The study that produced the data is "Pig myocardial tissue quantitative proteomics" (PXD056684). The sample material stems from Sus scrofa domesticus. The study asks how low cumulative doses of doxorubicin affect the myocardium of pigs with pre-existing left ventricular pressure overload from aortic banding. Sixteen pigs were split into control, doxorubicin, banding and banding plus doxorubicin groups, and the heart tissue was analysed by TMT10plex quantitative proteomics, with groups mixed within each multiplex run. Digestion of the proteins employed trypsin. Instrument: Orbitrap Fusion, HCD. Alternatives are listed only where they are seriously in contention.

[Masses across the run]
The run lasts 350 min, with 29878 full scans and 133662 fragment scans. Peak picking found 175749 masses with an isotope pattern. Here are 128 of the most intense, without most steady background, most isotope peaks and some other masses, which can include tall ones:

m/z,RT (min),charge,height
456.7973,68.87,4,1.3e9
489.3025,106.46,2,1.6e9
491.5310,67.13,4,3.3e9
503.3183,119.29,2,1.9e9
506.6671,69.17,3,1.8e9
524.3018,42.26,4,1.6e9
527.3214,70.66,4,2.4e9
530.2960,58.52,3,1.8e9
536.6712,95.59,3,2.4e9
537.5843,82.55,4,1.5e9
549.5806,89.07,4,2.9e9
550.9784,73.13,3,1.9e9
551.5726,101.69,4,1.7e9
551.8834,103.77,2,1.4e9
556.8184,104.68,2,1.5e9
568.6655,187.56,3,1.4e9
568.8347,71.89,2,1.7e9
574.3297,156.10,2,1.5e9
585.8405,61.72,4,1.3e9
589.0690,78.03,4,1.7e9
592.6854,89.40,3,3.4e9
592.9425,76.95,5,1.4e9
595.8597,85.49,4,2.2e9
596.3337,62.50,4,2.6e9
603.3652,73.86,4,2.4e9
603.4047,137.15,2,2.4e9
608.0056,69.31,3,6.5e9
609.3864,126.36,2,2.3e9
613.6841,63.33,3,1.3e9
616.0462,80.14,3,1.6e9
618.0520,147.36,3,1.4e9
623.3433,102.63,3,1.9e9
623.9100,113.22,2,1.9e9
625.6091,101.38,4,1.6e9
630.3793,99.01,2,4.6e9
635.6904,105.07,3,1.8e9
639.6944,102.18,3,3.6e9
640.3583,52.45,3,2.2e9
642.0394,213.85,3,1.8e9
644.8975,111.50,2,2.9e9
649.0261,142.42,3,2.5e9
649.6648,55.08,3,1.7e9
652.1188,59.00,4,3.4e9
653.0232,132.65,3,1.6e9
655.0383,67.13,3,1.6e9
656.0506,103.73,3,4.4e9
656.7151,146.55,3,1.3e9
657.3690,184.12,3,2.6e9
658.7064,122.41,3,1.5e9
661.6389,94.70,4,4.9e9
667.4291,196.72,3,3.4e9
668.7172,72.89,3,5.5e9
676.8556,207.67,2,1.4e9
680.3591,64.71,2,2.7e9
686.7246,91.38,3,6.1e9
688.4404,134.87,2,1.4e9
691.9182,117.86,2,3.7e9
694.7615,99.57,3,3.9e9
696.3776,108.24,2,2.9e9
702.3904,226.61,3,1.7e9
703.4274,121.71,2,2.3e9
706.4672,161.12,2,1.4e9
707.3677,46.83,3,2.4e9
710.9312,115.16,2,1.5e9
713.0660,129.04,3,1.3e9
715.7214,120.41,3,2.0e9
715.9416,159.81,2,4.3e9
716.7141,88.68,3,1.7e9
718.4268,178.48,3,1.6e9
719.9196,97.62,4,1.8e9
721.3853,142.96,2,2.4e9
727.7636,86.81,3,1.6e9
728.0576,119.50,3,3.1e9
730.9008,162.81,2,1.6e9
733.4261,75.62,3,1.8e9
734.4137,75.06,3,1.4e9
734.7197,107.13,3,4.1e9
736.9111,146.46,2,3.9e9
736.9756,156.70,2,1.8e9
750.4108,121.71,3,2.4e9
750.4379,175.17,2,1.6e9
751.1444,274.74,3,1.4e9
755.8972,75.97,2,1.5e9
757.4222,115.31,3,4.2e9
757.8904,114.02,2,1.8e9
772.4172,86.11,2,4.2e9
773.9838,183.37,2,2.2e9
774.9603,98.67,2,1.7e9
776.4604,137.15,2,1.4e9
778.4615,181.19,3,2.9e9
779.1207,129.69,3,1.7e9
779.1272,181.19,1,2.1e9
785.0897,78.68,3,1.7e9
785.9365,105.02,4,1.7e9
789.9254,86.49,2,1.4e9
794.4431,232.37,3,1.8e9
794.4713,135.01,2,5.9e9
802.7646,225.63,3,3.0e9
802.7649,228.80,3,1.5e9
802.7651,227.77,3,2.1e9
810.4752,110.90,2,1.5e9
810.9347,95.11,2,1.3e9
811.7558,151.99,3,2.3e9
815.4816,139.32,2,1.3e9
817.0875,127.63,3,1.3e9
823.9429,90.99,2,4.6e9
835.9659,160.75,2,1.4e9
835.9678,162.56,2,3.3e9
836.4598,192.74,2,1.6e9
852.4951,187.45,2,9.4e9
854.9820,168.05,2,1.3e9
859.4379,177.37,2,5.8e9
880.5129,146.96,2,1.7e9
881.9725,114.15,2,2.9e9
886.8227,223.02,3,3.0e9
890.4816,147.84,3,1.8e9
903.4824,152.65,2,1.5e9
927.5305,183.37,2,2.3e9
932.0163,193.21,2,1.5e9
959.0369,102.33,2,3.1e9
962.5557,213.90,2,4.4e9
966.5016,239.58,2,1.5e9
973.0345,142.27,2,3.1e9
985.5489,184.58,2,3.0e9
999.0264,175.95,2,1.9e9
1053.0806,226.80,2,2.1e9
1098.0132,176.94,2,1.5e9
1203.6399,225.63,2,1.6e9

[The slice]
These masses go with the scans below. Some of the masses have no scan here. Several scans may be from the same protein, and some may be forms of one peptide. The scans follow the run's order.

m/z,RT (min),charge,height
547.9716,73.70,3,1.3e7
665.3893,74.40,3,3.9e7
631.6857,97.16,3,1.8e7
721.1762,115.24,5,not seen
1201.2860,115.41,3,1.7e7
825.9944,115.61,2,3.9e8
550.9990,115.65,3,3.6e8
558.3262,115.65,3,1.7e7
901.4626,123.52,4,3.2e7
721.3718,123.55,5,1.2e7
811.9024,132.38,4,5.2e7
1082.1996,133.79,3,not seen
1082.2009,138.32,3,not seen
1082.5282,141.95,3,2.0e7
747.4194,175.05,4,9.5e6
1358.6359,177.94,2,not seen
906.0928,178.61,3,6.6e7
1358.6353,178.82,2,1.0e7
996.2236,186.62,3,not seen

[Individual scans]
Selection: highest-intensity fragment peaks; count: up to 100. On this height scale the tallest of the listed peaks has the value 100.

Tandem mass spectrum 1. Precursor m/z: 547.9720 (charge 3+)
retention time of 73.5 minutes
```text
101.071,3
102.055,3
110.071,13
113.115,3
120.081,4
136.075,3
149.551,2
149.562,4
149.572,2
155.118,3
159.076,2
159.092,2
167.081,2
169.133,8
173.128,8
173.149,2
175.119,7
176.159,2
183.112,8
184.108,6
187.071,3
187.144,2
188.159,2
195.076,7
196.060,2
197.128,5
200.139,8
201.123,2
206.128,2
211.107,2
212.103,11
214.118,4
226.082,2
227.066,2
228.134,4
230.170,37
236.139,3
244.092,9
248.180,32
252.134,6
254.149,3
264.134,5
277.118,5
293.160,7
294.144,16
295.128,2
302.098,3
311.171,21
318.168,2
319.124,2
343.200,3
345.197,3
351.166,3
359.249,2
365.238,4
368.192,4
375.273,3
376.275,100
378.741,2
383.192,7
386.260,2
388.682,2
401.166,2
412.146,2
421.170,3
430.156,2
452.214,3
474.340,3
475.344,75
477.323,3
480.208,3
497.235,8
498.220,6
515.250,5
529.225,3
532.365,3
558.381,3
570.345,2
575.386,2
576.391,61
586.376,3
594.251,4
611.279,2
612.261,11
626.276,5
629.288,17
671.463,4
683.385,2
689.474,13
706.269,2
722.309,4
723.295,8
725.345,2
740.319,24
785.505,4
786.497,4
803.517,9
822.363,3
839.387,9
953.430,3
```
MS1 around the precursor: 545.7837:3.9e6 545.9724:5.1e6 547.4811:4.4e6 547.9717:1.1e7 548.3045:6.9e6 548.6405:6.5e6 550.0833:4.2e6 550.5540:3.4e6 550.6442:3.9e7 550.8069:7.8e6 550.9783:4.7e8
Annotated peaks: 101.071 -> imm. Q; 102.055 -> imm. E; 159.076 -> int(GE-CO); 169.133 -> int(PV-CO); 173.128 -> int(TV-CO); 183.112 -> int(TV-H2O); 184.108 -> a2; 187.071 -> int(GE); 195.076 -> b2-NH3; 197.128 -> int(PV); 200.139 -> int(QV-CO); 201.123 -> int(TV); 212.103 -> b2; 214.118 -> int(VN); 228.134 -> int(QV); 230.170 -> intact tag; 244.092 -> int(DQ); 254.149 -> int(PVG); 293.160 -> b3-H2O; 294.144 -> b3-NH3; 302.098 -> int(GED); 311.171 -> b3; 351.166 -> b4-NH3; 359.249 -> y1-NH3; 368.192 -> b4; 376.275 -> y1; 383.192 -> int(PVGE); 401.166 -> int(VGED); 430.156 -> int(GEDQ); 475.344 -> y2; 480.208 -> b5-NH3; 497.235 -> b5; 498.220 -> int(PVGED); 558.381 -> y3-H2O; 576.391 -> y3; 594.251 -> b6-H2O; 612.261 -> b6; 626.276 -> int(PVGEDQ); 671.463 -> y4-H2O; 689.474 -> y4; 722.309 -> b7-H2O; 723.295 -> b7-NH3; 740.319 -> b7; 785.505 -> y5-H2O; 786.497 -> y5-NH3; 803.517 -> y5; 822.363 -> b8-NH3; 839.387 -> b8; 953.430 -> b9
Ranked matches:
1) NPVGEDQVNLTVK[TMT6plex] (high)

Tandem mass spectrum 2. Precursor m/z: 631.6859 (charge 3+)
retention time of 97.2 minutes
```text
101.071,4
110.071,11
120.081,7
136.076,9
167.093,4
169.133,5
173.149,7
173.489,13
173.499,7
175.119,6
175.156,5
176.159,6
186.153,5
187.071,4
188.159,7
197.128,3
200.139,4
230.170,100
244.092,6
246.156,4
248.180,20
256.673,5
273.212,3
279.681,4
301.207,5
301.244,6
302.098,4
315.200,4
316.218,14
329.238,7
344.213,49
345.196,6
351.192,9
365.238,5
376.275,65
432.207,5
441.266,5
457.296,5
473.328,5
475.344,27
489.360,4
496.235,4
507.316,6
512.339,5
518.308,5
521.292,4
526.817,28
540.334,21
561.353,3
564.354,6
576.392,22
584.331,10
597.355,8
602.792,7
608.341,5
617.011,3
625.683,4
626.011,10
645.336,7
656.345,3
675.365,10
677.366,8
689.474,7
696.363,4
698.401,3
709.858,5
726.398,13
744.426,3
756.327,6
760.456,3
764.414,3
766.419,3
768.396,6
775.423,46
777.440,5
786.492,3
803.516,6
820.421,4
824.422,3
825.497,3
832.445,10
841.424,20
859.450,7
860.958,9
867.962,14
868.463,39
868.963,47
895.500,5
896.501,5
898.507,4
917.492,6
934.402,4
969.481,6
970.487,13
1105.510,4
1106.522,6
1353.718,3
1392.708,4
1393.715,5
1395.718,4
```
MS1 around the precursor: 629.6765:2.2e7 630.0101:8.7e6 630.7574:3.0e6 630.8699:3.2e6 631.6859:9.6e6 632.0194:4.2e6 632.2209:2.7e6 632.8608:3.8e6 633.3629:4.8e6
Annotated peaks: -
Ranked matches: unassigned

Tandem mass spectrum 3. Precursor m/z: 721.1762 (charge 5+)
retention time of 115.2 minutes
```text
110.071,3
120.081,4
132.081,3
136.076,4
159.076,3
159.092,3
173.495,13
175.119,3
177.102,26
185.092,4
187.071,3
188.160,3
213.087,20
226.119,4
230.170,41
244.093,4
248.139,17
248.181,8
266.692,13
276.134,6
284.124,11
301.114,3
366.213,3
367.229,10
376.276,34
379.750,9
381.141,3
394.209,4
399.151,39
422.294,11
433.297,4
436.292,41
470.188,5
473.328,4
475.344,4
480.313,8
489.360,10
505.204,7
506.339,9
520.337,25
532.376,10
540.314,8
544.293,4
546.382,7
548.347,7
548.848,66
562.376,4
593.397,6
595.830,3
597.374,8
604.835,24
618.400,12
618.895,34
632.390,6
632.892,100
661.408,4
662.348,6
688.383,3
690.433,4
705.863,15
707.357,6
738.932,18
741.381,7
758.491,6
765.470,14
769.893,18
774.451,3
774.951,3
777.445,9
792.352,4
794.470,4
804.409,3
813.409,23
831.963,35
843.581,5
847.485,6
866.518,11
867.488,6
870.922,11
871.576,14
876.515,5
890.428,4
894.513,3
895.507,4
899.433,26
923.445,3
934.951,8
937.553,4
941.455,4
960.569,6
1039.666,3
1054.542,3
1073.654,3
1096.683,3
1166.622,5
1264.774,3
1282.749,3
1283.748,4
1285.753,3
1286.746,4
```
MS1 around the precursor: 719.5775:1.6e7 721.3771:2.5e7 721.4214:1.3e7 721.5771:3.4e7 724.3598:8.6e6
Annotated peaks: 120.081 -> imm. F; 159.076 -> int(AS); 159.092 -> imm. W; 185.092 -> int(PD-CO); 187.071 -> int(DA); 213.087 -> int(PD); 226.119 -> int(PAG); 230.170 -> intact tag; 244.093 -> int(AGD); 266.692 -> y2^2+; 284.124 -> int(APD); 376.276 -> y1; 379.750 -> b3^2+; 394.209 -> int(PAGPA); 399.151 -> int(PDAD); 436.292 -> b4^2+; 470.188 -> int(PDADA); 520.337 -> b6^2+; 532.376 -> y2; 540.314 -> y6^2+; 548.848 -> b7^2+; 595.830 -> y7-H2O^2+; 597.374 -> b8^2+; 604.835 -> y7^2+; 632.892 -> b9^2+; 662.348 -> y8^2+; 705.863 -> y9^2+; 738.932 -> b11^2+; 741.381 -> y10^2+; 758.491 -> b3; 769.893 -> y11^2+; 774.451 -> b12^2+; 774.951 -> b12^2+ 13C; 777.445 -> y4-NH3; 794.470 -> y4; 804.409 -> y12-H2O^2+; 813.409 -> y12^2+; 831.963 -> b13^2+; 843.581 -> a4; 867.488 -> b14^2+; 870.922 -> y13^2+; 871.576 -> b4; 876.515 -> y5-NH3; 890.428 -> y14-H2O^2+; 899.433 -> y14^2+; 934.951 -> y15^2+; 1039.666 -> b6; 1096.683 -> b7; 1264.774 -> b9
Ranked matches:
1) [TMT6plex]-GNK[TMT6plex]IPAGPAPDADAAGDSGASDEWVFDRK[TMT6plex] (high)

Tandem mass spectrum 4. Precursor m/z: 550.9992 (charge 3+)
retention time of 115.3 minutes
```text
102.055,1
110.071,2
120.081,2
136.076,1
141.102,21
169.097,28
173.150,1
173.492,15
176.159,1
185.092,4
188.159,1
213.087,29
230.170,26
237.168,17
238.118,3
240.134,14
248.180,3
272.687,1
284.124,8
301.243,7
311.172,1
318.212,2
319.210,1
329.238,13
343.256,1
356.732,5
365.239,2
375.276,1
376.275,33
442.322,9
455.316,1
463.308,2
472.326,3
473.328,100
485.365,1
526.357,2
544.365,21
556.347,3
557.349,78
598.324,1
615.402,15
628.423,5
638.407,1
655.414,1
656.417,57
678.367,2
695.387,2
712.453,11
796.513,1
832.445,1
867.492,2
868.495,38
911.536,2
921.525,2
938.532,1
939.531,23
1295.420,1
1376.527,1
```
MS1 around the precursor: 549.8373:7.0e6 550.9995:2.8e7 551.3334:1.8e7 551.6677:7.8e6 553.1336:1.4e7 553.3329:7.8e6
Annotated peaks: 141.102 -> int(AP-CO); 169.097 -> int(AP); 185.092 -> int(PD-CO); 213.087 -> int(PD); 230.170 -> intact tag; 237.168 -> y2^2+; 240.134 -> int(APA); 272.687 -> y3^2+; 284.124 -> int(PDA); 301.243 -> a1; 311.172 -> int(APAA); 329.238 -> b1; 356.732 -> y5^2+; 376.275 -> y1; 442.322 -> b2; 455.316 -> y2-H2O; 473.328 -> y2; 526.357 -> y3-H2O; 544.365 -> y3; 557.349 -> b3; 615.402 -> y4; 628.423 -> a4; 638.407 -> b4-H2O; 656.417 -> b4; 712.453 -> y5; 868.495 -> b6; 911.536 -> a7; 921.525 -> b7-H2O; 939.531 -> b7
Ranked matches:
1) [TMT6plex]-VIDVPDAPAAPK[TMT6plex] (high)

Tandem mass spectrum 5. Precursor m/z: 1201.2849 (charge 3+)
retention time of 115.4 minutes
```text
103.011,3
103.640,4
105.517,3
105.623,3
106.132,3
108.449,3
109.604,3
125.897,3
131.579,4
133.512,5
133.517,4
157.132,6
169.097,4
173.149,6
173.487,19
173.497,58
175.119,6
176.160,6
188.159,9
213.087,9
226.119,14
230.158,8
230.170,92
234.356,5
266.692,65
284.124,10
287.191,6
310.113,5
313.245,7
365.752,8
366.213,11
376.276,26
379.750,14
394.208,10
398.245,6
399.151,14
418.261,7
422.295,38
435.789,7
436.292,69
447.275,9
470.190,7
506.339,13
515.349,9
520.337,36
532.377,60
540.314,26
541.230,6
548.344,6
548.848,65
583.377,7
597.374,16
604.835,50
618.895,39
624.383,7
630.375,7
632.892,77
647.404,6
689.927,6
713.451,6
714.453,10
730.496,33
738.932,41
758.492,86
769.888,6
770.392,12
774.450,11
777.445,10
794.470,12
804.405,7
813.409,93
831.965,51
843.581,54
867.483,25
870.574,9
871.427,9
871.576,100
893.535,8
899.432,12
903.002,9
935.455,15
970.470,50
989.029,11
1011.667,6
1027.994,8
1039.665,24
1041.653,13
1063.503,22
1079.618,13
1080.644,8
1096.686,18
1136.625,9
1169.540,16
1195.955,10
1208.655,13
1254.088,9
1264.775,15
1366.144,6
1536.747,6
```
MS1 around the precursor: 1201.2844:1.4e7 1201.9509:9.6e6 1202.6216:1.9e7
The same neutral mass as scan 3, at another charge and at about the same time. The peaks in common include that scan's y2, y2^2+, y4, y6^2+, y7^2+, y11^2+, y12^2+ and y14^2+.
Annotated peaks: 169.097 -> int(PA); 213.087 -> int(PD); 226.119 -> int(PAG); 230.170 -> intact tag; 266.692 -> y2^2+; 284.124 -> int(APD); 287.191 -> b1; 376.276 -> y1; 379.750 -> b3^2+; 394.208 -> int(PAGPA); 399.151 -> int(PDAD); 436.292 -> b4^2+; 447.275 -> y5^2+; 470.190 -> int(PDADA); 515.349 -> y2-NH3; 520.337 -> b6^2+; 532.377 -> y2; 540.314 -> y6^2+; 548.848 -> b7^2+; 597.374 -> b8^2+; 604.835 -> y7^2+; 624.383 -> b9-NH3^2+; 630.375 -> y3-NH3; 632.892 -> b9^2+; 647.404 -> y3; 730.496 -> a3; 738.932 -> b11^2+; 758.492 -> b3; 769.888 -> y11^2+; 774.450 -> b12^2+; 777.445 -> y4-NH3; 794.470 -> y4; 804.405 -> y12-H2O^2+; 813.409 -> y12^2+; 831.965 -> b13^2+; 843.581 -> a4; 867.483 -> b14^2+; 871.576 -> b4; 893.535 -> y5; 899.432 -> y14^2+; 903.002 -> b15^2+; 970.470 -> y16^2+; 989.029 -> b17^2+; 1011.667 -> a6; 1027.994 -> y17^2+; 1039.665 -> b6; 1063.503 -> y18^2+; 1079.618 -> y6; 1096.686 -> b7; 1169.540 -> y20^2+; 1208.655 -> y7; 1264.775 -> b9; 1366.144 -> y25^2+
Ranked matches:
1) [TMT6plex]-GNK[TMT6plex]IPAGPAPDADAAGDSGASDEWVFDRK[TMT6plex] (high)

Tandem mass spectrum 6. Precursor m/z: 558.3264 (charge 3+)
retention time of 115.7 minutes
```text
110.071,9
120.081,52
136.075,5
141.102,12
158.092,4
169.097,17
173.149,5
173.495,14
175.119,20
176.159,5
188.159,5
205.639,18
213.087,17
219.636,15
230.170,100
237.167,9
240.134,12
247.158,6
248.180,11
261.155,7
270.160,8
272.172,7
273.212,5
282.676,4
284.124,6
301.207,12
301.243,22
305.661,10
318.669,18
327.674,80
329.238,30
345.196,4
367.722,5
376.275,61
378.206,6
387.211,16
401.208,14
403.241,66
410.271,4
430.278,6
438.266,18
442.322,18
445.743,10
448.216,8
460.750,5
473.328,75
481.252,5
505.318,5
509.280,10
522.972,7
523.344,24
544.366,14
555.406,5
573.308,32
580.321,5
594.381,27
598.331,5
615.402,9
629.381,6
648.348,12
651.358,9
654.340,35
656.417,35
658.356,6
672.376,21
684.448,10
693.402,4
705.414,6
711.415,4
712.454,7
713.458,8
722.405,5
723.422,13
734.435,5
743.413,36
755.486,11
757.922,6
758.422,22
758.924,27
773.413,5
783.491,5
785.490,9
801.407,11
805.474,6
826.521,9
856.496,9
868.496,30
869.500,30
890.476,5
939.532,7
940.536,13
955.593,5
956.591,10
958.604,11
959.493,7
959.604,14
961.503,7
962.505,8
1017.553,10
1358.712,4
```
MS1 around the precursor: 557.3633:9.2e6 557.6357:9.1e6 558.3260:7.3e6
Annotated peaks: -
Ranked matches: no confident match

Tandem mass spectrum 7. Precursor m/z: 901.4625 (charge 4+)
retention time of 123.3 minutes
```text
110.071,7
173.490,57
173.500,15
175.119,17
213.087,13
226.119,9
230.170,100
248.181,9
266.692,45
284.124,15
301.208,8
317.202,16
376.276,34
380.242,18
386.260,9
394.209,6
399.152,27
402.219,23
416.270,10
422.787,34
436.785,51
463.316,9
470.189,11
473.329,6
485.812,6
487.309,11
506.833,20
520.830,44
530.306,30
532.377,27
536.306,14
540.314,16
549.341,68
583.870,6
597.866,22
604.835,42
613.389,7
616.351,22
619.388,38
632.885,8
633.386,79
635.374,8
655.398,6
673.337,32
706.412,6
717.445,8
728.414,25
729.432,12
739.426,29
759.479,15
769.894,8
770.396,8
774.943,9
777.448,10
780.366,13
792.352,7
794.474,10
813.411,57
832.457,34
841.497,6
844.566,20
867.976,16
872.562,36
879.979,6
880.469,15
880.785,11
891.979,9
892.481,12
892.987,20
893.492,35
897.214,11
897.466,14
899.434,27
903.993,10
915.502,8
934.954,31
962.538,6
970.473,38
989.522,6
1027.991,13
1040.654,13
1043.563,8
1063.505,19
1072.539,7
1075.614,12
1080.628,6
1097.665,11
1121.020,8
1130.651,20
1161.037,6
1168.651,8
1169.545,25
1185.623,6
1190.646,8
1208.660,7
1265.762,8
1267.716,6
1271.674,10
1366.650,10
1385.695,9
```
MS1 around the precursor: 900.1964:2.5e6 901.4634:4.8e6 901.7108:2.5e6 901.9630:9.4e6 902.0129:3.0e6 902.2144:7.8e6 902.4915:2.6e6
Relative to scan 3, the neutral mass is about 0.98 Da heavier. Recurring here: scan 3's y2^2+, y4, y6^2+, y7^2+, y11^2+, y12^2+, y14^2+ and y15^2+. Shifted by that mass, divided by the ion's charge: scan 3's b3 to 759.479, b3^2+ to 380.242, b4 to 872.562, b4^2+ to 436.785, b6 to 1040.654.
Annotated peaks: 213.087 -> int(PD); 226.119 -> int(PAG); 230.170 -> intact tag; 266.692 -> y2^2+; 284.124 -> int(APD); 376.276 -> y1; 380.242 -> b3^2+; 394.209 -> int(PAGPA); 399.152 -> int(PDAD); 402.219 -> b2; 436.785 -> b4^2+; 470.189 -> int(PDADA); 520.830 -> b6^2+; 532.377 -> y2; 540.314 -> y6^2+; 549.341 -> b7^2+; 597.866 -> b8^2+; 604.835 -> y7^2+; 633.386 -> b9^2+; 739.426 -> b11^2+; 759.479 -> b3; 769.894 -> y11^2+; 770.396 -> y11^2+ 13C; 774.943 -> b12^2+; 777.448 -> y4-NH3; 794.474 -> y4; 813.411 -> y12^2+; 832.457 -> b13^2+; 844.566 -> a4; 867.976 -> b14^2+; 872.562 -> b4; 897.214 -> precursor-NH3^4+; 897.466 -> precursor-NH3^4+ 13C; 899.434 -> y14^2+; 934.954 -> y15^2+; 970.473 -> y16^2+; 989.522 -> b17^2+; 1027.991 -> y17^2+; 1040.654 -> b6; 1063.505 -> y18^2+; 1097.665 -> b7; 1121.020 -> y19^2+; 1161.037 -> y20-NH3^2+; 1169.545 -> y20^2+; 1190.646 -> y7-H2O; 1208.660 -> y7; 1265.762 -> b9
Ranked matches:
1) [TMT6plex]-GN[Deamidated]K[TMT6plex]IPAGPAPDADAAGDSGASDEWVFDRK[TMT6plex] (high)

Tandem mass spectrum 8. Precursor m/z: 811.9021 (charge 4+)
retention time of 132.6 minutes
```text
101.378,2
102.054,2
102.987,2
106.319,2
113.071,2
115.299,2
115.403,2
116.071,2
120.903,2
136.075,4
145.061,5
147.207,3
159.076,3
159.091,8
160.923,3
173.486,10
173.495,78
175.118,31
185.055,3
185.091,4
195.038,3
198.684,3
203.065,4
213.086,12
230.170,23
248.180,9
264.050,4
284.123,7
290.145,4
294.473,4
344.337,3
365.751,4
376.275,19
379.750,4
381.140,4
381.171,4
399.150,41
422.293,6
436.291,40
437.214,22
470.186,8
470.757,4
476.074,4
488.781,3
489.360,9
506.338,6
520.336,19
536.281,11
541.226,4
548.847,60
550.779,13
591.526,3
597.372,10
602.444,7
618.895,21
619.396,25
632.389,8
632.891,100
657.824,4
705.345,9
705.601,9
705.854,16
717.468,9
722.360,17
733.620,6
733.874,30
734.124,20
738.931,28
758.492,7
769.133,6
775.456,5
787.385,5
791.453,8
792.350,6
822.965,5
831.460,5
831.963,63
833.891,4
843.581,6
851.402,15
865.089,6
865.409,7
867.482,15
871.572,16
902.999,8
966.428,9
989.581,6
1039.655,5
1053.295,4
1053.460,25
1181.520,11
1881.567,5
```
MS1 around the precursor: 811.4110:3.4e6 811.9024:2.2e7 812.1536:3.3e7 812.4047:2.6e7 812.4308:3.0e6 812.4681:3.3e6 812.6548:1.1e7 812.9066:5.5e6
Compared with scan 5, the neutral mass is about 357.25 Da lighter. Recurring here: that scan's b6^2+, b7^2+, b8^2+, b9^2+, b11^2+, b13^2+, b14^2+ and b15^2+. Shifted by that mass: scan 5's y2 to 175.118 (y1 here), y3 to 290.145 (y2 here), y4 to 437.214 (y3 here), y5 to 536.281 (y4 here), y6 to 722.360 (y5 here).
Annotated peaks: 102.054 -> imm. E; 145.061 -> int(SG); 159.076 -> int(AS); 159.091 -> imm. W; 175.118 -> y1; 185.055 -> int(DS-H2O); 185.091 -> int(PD-CO); 203.065 -> int(DS); 213.086 -> int(PD); 230.170 -> intact tag; 284.123 -> int(APD); 290.145 -> y2; 379.750 -> b3^2+; 399.150 -> int(PDAD); 436.291 -> b4^2+; 437.214 -> y3; 470.186 -> int(PDADA); 520.336 -> b6^2+; 536.281 -> y4; 541.226 -> int(PDADAA); 548.847 -> b7^2+; 597.372 -> b8^2+; 632.891 -> b9^2+; 722.360 -> y5; 738.931 -> b11^2+; 758.492 -> b3; 822.965 -> b13-H2O^2+; 831.963 -> b13^2+; 843.581 -> a4; 851.402 -> y6; 867.482 -> b14^2+; 871.572 -> b4; 902.999 -> b15^2+; 966.428 -> y7; 1039.655 -> b6; 1053.460 -> y8; 1181.520 -> y10
Ranked matches:
1) [TMT6plex]-GNK[TMT6plex]IPAGPAPDADAAGDSGASDEWVFDR (high)

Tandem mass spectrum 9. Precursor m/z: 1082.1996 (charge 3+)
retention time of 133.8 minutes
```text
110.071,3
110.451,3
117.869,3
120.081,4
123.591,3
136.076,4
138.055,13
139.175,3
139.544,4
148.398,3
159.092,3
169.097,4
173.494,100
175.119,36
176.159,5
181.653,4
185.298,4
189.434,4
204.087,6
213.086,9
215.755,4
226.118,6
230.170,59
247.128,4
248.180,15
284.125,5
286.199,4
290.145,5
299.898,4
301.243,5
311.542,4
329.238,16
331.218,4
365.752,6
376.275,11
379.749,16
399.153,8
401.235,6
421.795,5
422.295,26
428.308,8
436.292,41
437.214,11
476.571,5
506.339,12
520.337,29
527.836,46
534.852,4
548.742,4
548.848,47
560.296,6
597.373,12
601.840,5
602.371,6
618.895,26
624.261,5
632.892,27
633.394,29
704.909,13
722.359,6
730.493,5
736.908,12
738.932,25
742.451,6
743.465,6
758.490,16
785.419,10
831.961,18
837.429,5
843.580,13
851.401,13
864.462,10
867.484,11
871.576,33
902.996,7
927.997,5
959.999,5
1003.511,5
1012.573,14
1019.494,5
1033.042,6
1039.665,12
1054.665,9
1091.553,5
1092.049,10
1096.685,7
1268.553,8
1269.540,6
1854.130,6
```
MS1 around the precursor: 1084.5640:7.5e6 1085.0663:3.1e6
Same neutral mass as scan 8, in a different charge state. The peaks in common include scan 8's b13^2+, b14^2+, b15^2+, y1, y2, y3, y5 and y6.
Annotated peaks: 120.081 -> imm. F; 159.092 -> imm. W; 175.119 -> y1; 226.118 -> int(PAG); 230.170 -> intact tag; 284.125 -> int(APD); 290.145 -> y2; 379.749 -> b3^2+; 399.153 -> int(PDAD); 401.235 -> b2; 436.292 -> b4^2+; 437.214 -> y3; 520.337 -> b6^2+; 548.848 -> b7^2+; 597.373 -> b8^2+; 632.892 -> b9^2+; 633.394 -> b9^2+ 13C; 722.359 -> y5; 730.493 -> a3; 738.932 -> b11^2+; 758.490 -> b3; 831.961 -> b13^2+; 843.580 -> a4; 851.401 -> y6; 867.484 -> b14^2+; 871.576 -> b4; 902.996 -> b15^2+; 1039.665 -> b6; 1096.685 -> b7; 1268.553 -> y11
Ranked matches:
1) [TMT6plex]-GNK[TMT6plex]IPAGPAPDADAAGDSGASDEWVFDR (high)

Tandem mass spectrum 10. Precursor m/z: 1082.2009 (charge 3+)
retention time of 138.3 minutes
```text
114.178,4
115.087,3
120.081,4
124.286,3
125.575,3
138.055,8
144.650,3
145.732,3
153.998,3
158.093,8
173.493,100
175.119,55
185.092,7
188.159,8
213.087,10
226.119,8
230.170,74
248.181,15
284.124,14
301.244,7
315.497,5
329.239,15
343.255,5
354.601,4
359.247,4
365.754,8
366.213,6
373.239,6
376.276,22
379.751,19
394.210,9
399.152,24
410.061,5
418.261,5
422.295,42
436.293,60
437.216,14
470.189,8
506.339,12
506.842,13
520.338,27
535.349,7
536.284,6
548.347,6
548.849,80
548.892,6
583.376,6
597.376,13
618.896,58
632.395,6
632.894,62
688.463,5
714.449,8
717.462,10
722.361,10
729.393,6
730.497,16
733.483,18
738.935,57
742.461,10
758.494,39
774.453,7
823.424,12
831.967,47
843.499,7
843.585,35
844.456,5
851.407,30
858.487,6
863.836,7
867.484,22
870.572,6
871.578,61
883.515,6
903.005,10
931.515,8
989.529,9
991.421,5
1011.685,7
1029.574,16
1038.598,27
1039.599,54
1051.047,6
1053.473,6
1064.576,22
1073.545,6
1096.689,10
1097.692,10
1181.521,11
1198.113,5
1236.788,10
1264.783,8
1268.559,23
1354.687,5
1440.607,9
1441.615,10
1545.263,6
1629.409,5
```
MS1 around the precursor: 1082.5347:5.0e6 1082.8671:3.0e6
The same neutral mass as scan 8, in a different charge state, but 6 min later. The peaks in common include that scan's b15^2+, y1, y3, y4, y5, y6, y8 and y10.
Annotated peaks: 120.081 -> imm. F; 158.093 -> y1-NH3; 175.119 -> y1; 185.092 -> int(PD-CO); 213.087 -> int(PD); 226.119 -> int(PAG); 230.170 -> intact tag; 284.124 -> int(APD); 373.239 -> a2; 379.751 -> b3^2+; 394.210 -> int(PAGPA); 399.152 -> int(PDAD); 436.293 -> b4^2+; 437.216 -> y3; 470.189 -> int(PDADA); 520.338 -> b6^2+; 536.284 -> y4; 548.849 -> b7^2+; 597.376 -> b8^2+; 632.894 -> b9^2+; 722.361 -> y5; 730.497 -> a3; 738.935 -> b11^2+; 758.494 -> b3; 774.453 -> b12^2+; 831.967 -> b13^2+; 843.585 -> a4; 851.407 -> y6; 858.487 -> b14-H2O^2+; 867.484 -> b14^2+; 871.578 -> b4; 903.005 -> b15^2+; 931.515 -> b16^2+; 1053.473 -> y8; 1096.689 -> b7; 1097.692 -> b7 13C; 1181.521 -> y10; 1236.788 -> a9; 1264.783 -> b9; 1268.559 -> y11; 1440.607 -> y13; 1441.615 -> y13 13C
Ranked matches:
1) [TMT6plex]-GNK[TMT6plex]IPAGPAPDADAAGDSGASDEWVFDR (high)

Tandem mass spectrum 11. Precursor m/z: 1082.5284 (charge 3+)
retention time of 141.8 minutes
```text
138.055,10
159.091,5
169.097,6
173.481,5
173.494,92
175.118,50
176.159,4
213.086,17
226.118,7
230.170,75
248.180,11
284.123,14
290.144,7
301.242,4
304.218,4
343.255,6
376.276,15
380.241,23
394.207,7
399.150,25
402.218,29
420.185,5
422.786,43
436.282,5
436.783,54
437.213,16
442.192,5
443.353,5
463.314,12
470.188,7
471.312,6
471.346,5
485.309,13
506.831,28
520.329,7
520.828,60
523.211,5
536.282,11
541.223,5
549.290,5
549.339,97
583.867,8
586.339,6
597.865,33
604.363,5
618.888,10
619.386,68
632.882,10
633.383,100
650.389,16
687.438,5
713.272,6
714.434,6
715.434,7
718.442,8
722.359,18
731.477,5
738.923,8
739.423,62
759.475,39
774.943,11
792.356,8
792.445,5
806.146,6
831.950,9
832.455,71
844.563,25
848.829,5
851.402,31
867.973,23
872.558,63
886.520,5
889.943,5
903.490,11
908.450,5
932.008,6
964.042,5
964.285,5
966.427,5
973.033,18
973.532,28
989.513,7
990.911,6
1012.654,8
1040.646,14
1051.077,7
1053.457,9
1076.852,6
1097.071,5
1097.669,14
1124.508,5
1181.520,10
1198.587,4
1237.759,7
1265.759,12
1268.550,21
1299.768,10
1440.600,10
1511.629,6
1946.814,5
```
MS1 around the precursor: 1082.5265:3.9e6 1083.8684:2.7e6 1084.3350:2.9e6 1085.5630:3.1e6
Relative to scan 10, the neutral mass is about 0.98 Da heavier. The peaks in common include scan 10's y3, y4, y5, y6, y8, y10, y11 and y13. Moved by the same mass, divided by the ion's charge: that scan's b3 to 759.475, b3^2+ to 380.241, b4 to 872.558, b4^2+ to 436.783, b6^2+ to 520.828.
Annotated peaks: 159.091 -> imm. W; 169.097 -> int(PA); 175.118 -> y1; 213.086 -> int(PD); 226.118 -> int(PAG); 230.170 -> intact tag; 284.123 -> int(APD); 290.144 -> y2; 380.241 -> b3^2+; 394.207 -> int(PAGPA); 399.150 -> int(PDAD); 402.218 -> b2; 420.185 -> y3-NH3; 436.783 -> b4^2+; 437.213 -> y3; 443.353 -> int(K[TMT6plex]I-CO); 470.188 -> int(PDADA); 471.346 -> int(K[TMT6plex]I); 485.309 -> b5^2+; 520.828 -> b6^2+; 536.282 -> y4; 541.223 -> int(PDADAA); 549.339 -> b7^2+; 597.865 -> b8^2+; 633.383 -> b9^2+; 722.359 -> y5; 731.477 -> a3; 739.423 -> b11^2+; 759.475 -> b3; 774.943 -> b12^2+; 832.455 -> b13^2+; 844.563 -> a4; 851.402 -> y6; 867.973 -> b14^2+; 872.558 -> b4; 903.490 -> b15^2+; 932.008 -> b16^2+; 966.427 -> y7; 989.513 -> b17^2+; 990.911 -> y19^2+; 1012.654 -> a6; 1040.646 -> b6; 1053.457 -> y8; 1076.852 -> precursor-NH3^3+; 1097.071 -> b20^2+; 1097.669 -> b7; 1124.508 -> y9; 1181.520 -> y10; 1237.759 -> a9; 1265.759 -> b9; 1268.550 -> y11; 1440.600 -> y13; 1511.629 -> y14
Ranked matches:
1) [TMT6plex]-GN[Deamidated]K[TMT6plex]IPAGPAPDADAAGDSGASDEWVFDR (high)

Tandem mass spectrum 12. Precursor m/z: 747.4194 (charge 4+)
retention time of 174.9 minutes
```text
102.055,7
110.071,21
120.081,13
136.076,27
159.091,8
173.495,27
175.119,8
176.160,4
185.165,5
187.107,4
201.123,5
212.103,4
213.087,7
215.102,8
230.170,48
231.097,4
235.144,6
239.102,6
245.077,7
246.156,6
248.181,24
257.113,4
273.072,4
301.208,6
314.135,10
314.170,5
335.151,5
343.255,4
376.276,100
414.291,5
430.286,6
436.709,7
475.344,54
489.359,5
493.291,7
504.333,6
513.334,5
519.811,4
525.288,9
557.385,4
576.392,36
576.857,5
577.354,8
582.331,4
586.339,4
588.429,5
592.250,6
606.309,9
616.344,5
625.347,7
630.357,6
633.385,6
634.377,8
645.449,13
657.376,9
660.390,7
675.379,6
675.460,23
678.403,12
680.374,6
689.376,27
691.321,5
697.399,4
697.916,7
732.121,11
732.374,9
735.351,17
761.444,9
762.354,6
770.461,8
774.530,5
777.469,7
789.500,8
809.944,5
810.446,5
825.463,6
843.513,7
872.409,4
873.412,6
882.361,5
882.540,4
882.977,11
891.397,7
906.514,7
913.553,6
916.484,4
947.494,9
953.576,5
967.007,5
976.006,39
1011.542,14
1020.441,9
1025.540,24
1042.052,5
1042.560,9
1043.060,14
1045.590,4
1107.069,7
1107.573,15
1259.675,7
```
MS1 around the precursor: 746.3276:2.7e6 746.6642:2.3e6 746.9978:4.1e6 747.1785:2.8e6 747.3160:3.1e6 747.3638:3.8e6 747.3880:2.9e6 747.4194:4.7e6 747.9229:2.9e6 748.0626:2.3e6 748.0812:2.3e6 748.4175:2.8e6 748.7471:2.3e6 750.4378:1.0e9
Annotated peaks: 102.055 -> imm. E; 120.081 -> imm. F; 136.076 -> imm. Y; 230.170 -> intact tag; 376.276 -> y1; 430.286 -> b2; 475.344 -> y2; 576.392 -> y3; 577.354 -> b3; 660.390 -> b4-H2O; 675.379 -> y14^3+; 675.460 -> y4; 678.403 -> b4; 774.530 -> y5; 777.469 -> b5; 825.463 -> b11^2+; 882.977 -> b12^2+; 906.514 -> b6; 947.494 -> b13^2+; 967.007 -> b14-H2O^2+; 976.006 -> b14^2+; 1025.540 -> b15^2+; 1107.069 -> b16^2+; 1107.573 -> b16^2+ 13C
Ranked matches:
1) [TMT6plex]-SIFTVEGAEK[TMT6plex]EDEGVYVVTVK[TMT6plex] (high)

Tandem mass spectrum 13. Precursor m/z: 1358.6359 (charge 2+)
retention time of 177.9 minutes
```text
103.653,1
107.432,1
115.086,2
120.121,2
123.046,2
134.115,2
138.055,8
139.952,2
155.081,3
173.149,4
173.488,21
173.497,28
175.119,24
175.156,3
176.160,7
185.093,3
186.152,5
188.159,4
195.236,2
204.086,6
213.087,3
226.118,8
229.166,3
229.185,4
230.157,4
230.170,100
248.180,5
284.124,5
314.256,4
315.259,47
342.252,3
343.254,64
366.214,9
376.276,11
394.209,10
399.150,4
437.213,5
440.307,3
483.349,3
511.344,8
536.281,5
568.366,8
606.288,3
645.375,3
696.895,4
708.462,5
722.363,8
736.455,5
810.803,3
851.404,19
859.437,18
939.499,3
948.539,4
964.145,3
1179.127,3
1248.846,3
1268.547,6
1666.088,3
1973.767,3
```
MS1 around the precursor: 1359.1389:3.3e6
Against scan 9, this peptide measures about 528.32 Da lighter. Shared peaks include that scan's y1, y3, y5, y6 and y11. Moved by the same mass: scan 9's b4 to 343.254 (b1 here), b6 to 511.344 (b3 here), b7 to 568.366 (b4 here).
Annotated peaks: 175.119 -> y1; 226.118 -> int(PAG); 230.170 -> intact tag; 284.124 -> int(APD); 315.259 -> a1; 343.254 -> b1; 394.209 -> int(PAGPA); 399.150 -> int(PDAD); 437.213 -> y3; 440.307 -> b2; 483.349 -> a3; 511.344 -> b3; 536.281 -> y4; 568.366 -> b4; 708.462 -> a6; 722.363 -> y5; 736.455 -> b6; 851.404 -> y6; 948.539 -> b8; 1268.547 -> y11
Ranked matches:
1) [TMT6plex]-IPAGPAPDADAAGDSGASDEWVFDR (high)

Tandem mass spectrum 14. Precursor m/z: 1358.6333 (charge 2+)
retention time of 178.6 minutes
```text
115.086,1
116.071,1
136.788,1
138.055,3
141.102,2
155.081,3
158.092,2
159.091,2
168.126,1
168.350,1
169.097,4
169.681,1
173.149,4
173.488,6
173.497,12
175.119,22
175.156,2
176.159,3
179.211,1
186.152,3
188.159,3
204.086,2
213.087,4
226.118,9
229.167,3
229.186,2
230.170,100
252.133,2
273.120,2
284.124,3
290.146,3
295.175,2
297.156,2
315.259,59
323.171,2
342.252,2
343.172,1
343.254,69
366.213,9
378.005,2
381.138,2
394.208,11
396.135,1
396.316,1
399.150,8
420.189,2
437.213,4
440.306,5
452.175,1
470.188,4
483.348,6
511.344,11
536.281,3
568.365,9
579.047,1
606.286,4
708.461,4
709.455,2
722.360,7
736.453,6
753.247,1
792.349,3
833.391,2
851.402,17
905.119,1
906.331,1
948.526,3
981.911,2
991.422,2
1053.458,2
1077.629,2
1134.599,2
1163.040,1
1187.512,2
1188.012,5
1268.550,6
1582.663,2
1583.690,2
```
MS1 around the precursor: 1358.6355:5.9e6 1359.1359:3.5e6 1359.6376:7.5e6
The same precursor as scan 13. Shared peaks include scan 13's b6, b8, y1, y3, y4, y5, y6 and y11.
Annotated peaks: 141.102 -> int(PA-CO); 155.081 -> int(GP); 158.092 -> y1-NH3; 159.091 -> imm. W; 169.097 -> int(PA); 175.119 -> y1; 213.087 -> int(PD); 226.118 -> int(PAG); 230.170 -> intact tag; 273.120 -> y2-NH3; 284.124 -> int(APD); 290.146 -> y2; 297.156 -> int(AGPA); 315.259 -> a1; 323.171 -> int(PAGP); 343.254 -> b1; 394.208 -> int(PAGPA); 399.150 -> int(PDAD); 420.189 -> y3-NH3; 437.213 -> y3; 440.306 -> b2; 470.188 -> int(PDADA); 483.348 -> a3; 511.344 -> b3; 536.281 -> y4; 568.365 -> b4; 708.461 -> a6; 722.360 -> y5; 736.453 -> b6; 833.391 -> y6-H2O; 851.402 -> y6; 948.526 -> b8; 981.911 -> y19-H2O^2+; 1053.458 -> y8; 1134.599 -> b10; 1187.512 -> y24^2+; 1188.012 -> y24^2+ 13C; 1268.550 -> y11; 1582.663 -> y15
Ranked matches:
1) [TMT6plex]-IPAGPAPDADAAGDSGASDEWVFDR (high)

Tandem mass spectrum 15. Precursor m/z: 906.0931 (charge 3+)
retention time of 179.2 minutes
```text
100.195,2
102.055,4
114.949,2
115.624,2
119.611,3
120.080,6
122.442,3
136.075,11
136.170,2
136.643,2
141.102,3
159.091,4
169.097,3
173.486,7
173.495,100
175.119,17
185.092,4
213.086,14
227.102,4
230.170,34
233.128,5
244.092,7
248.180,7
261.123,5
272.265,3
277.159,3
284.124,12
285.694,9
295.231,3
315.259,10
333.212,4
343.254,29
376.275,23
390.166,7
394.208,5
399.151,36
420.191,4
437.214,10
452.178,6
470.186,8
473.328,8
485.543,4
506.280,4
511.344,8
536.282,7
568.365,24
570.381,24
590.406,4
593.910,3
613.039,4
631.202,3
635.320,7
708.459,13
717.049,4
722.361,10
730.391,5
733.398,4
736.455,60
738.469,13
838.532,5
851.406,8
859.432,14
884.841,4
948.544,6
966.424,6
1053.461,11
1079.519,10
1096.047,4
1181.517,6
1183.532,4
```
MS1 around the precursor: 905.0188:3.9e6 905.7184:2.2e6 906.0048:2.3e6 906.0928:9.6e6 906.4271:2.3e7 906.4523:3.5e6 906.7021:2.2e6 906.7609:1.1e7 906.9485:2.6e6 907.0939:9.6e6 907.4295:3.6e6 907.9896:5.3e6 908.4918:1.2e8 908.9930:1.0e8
Same neutral mass as scan 13, in a different charge state. Recurring here: scan 13's b3, b4, b6, y1, y3, y4, y5 and y6.
Annotated peaks: 102.055 -> imm. E; 120.080 -> imm. F; 159.091 -> imm. W; 175.119 -> y1; 230.170 -> intact tag; 244.092 -> int(AGD); 284.124 -> int(APD); 315.259 -> a1; 343.254 -> b1; 394.208 -> int(PAGPA); 399.151 -> int(PDAD); 420.191 -> y3-NH3; 437.214 -> y3; 470.186 -> int(PDADA); 511.344 -> b3; 536.282 -> y4; 568.365 -> b4; 708.459 -> a6; 722.361 -> y5; 736.455 -> b6; 851.406 -> y6; 966.424 -> y7; 1053.461 -> y8; 1181.517 -> y10
Ranked matches:
1) [TMT6plex]-IPAGPAPDADAAGDSGASDEWVFDR (high)

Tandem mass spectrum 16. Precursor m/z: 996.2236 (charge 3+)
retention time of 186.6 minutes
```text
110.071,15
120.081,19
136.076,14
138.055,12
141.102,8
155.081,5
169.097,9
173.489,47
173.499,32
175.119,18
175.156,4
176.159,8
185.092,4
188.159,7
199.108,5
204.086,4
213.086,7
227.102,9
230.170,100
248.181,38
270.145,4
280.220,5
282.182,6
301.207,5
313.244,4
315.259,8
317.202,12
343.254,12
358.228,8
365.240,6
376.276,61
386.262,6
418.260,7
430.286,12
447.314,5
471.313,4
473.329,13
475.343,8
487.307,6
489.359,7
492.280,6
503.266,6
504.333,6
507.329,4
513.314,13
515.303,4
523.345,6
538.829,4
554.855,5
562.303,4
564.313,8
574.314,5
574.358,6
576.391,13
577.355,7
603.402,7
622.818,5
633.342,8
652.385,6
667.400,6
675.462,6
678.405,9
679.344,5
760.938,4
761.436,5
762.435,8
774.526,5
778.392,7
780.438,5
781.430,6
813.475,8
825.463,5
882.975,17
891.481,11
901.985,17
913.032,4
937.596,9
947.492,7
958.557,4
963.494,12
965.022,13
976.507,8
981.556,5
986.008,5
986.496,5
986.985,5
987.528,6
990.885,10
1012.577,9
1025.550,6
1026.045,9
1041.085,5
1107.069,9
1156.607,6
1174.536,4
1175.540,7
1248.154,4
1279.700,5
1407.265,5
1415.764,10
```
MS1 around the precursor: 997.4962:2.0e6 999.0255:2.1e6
The same neutral mass as scan 12, at another charge, but 12 min later. Recurring here: that scan's b13^2+, b15^2+, b16^2+, y1, y2, y3, y4 and y5.
Annotated peaks: 120.081 -> imm. F; 136.076 -> imm. Y; 230.170 -> intact tag; 317.202 -> b1; 376.276 -> y1; 430.286 -> b2; 475.343 -> y2; 538.829 -> y8-NH3^2+; 576.391 -> y3; 577.355 -> b3; 675.462 -> y4; 678.405 -> b4; 760.938 -> b10^2+; 761.436 -> b10^2+ 13C; 774.526 -> y5; 825.463 -> b11^2+; 882.975 -> b12^2+; 937.596 -> y6; 947.492 -> b13^2+; 1012.577 -> y14^2+; 1025.550 -> b15^2+; 1026.045 -> b15^2+ 13C; 1041.085 -> y15^2+; 1107.069 -> b16^2+; 1156.607 -> b17^2+; 1248.154 -> b19-NH3^2+
Ranked matches:
1) [TMT6plex]-SIFTVEGAEK[TMT6plex]EDEGVYVVTVK[TMT6plex] (high)

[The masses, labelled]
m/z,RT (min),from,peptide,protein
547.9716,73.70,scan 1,NPVGEDQVNLTVK[TMT6plex],"Myosin-binding protein C, cardiac-type (A0A8D0S2S8)"
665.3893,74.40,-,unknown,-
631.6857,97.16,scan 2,unknown,-
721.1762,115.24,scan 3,[TMT6plex]-GNK[TMT6plex]IPAGPAPDADAAGDSGASDEWVFDRK[TMT6plex],"Myosin-binding protein C, cardiac-type (A0A8D0S2S8)"
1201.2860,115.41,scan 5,[TMT6plex]-GNK[TMT6plex]IPAGPAPDADAAGDSGASDEWVFDRK[TMT6plex],"Myosin-binding protein C, cardiac-type (A0A8D0S2S8)"
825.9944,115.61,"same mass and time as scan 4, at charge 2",[TMT6plex]-VIDVPDAPAAPK[TMT6plex],"Myosin-binding protein C, cardiac-type (A0A8D0S2S8)"
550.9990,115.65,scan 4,[TMT6plex]-VIDVPDAPAAPK[TMT6plex],"Myosin-binding protein C, cardiac-type (A0A8D0S2S8)"
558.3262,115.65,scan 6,unknown,-
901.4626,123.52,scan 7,[TMT6plex]-GN[Deamidated]K[TMT6plex]IPAGPAPDADAAGDSGASDEWVFDRK[TMT6plex],"Myosin-binding protein C, cardiac-type (A0A8D0S2S8)"
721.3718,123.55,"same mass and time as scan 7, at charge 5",[TMT6plex]-GN[Deamidated]K[TMT6plex]IPAGPAPDADAAGDSGASDEWVFDRK[TMT6plex],"Myosin-binding protein C, cardiac-type (A0A8D0S2S8)"
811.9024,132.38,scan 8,[TMT6plex]-GNK[TMT6plex]IPAGPAPDADAAGDSGASDEWVFDR,"Myosin-binding protein C, cardiac-type (A0A8D0S2S8)"
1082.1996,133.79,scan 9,[TMT6plex]-GNK[TMT6plex]IPAGPAPDADAAGDSGASDEWVFDR,"Myosin-binding protein C, cardiac-type (A0A8D0S2S8)"
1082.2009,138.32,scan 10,[TMT6plex]-GNK[TMT6plex]IPAGPAPDADAAGDSGASDEWVFDR,"Myosin-binding protein C, cardiac-type (A0A8D0S2S8)"
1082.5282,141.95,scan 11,[TMT6plex]-GN[Deamidated]K[TMT6plex]IPAGPAPDADAAGDSGASDEWVFDR,"Myosin-binding protein C, cardiac-type (A0A8D0S2S8)"
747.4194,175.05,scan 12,[TMT6plex]-SIFTVEGAEK[TMT6plex]EDEGVYVVTVK[TMT6plex],"Myosin-binding protein C, cardiac-type (A0A8D0S2S8)"
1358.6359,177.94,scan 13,[TMT6plex]-IPAGPAPDADAAGDSGASDEWVFDR,"Myosin-binding protein C, cardiac-type (A0A8D0S2S8)"
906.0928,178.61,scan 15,[TMT6plex]-IPAGPAPDADAAGDSGASDEWVFDR,"Myosin-binding protein C, cardiac-type (A0A8D0S2S8)"
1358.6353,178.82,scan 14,[TMT6plex]-IPAGPAPDADAAGDSGASDEWVFDR,"Myosin-binding protein C, cardiac-type (A0A8D0S2S8)"
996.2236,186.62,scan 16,[TMT6plex]-SIFTVEGAEK[TMT6plex]EDEGVYVVTVK[TMT6plex],"Myosin-binding protein C, cardiac-type (A0A8D0S2S8)"

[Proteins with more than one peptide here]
- Scans 1, 3, 4, 5, 7, 8, 9, 10, 11, 12, 13, 14, 15 and 16: 6 peptides of Myosin-binding protein C, cardiac-type (A0A8D0S2S8). These scans cover residues 688-716 and 734-779 of its 1274 residues.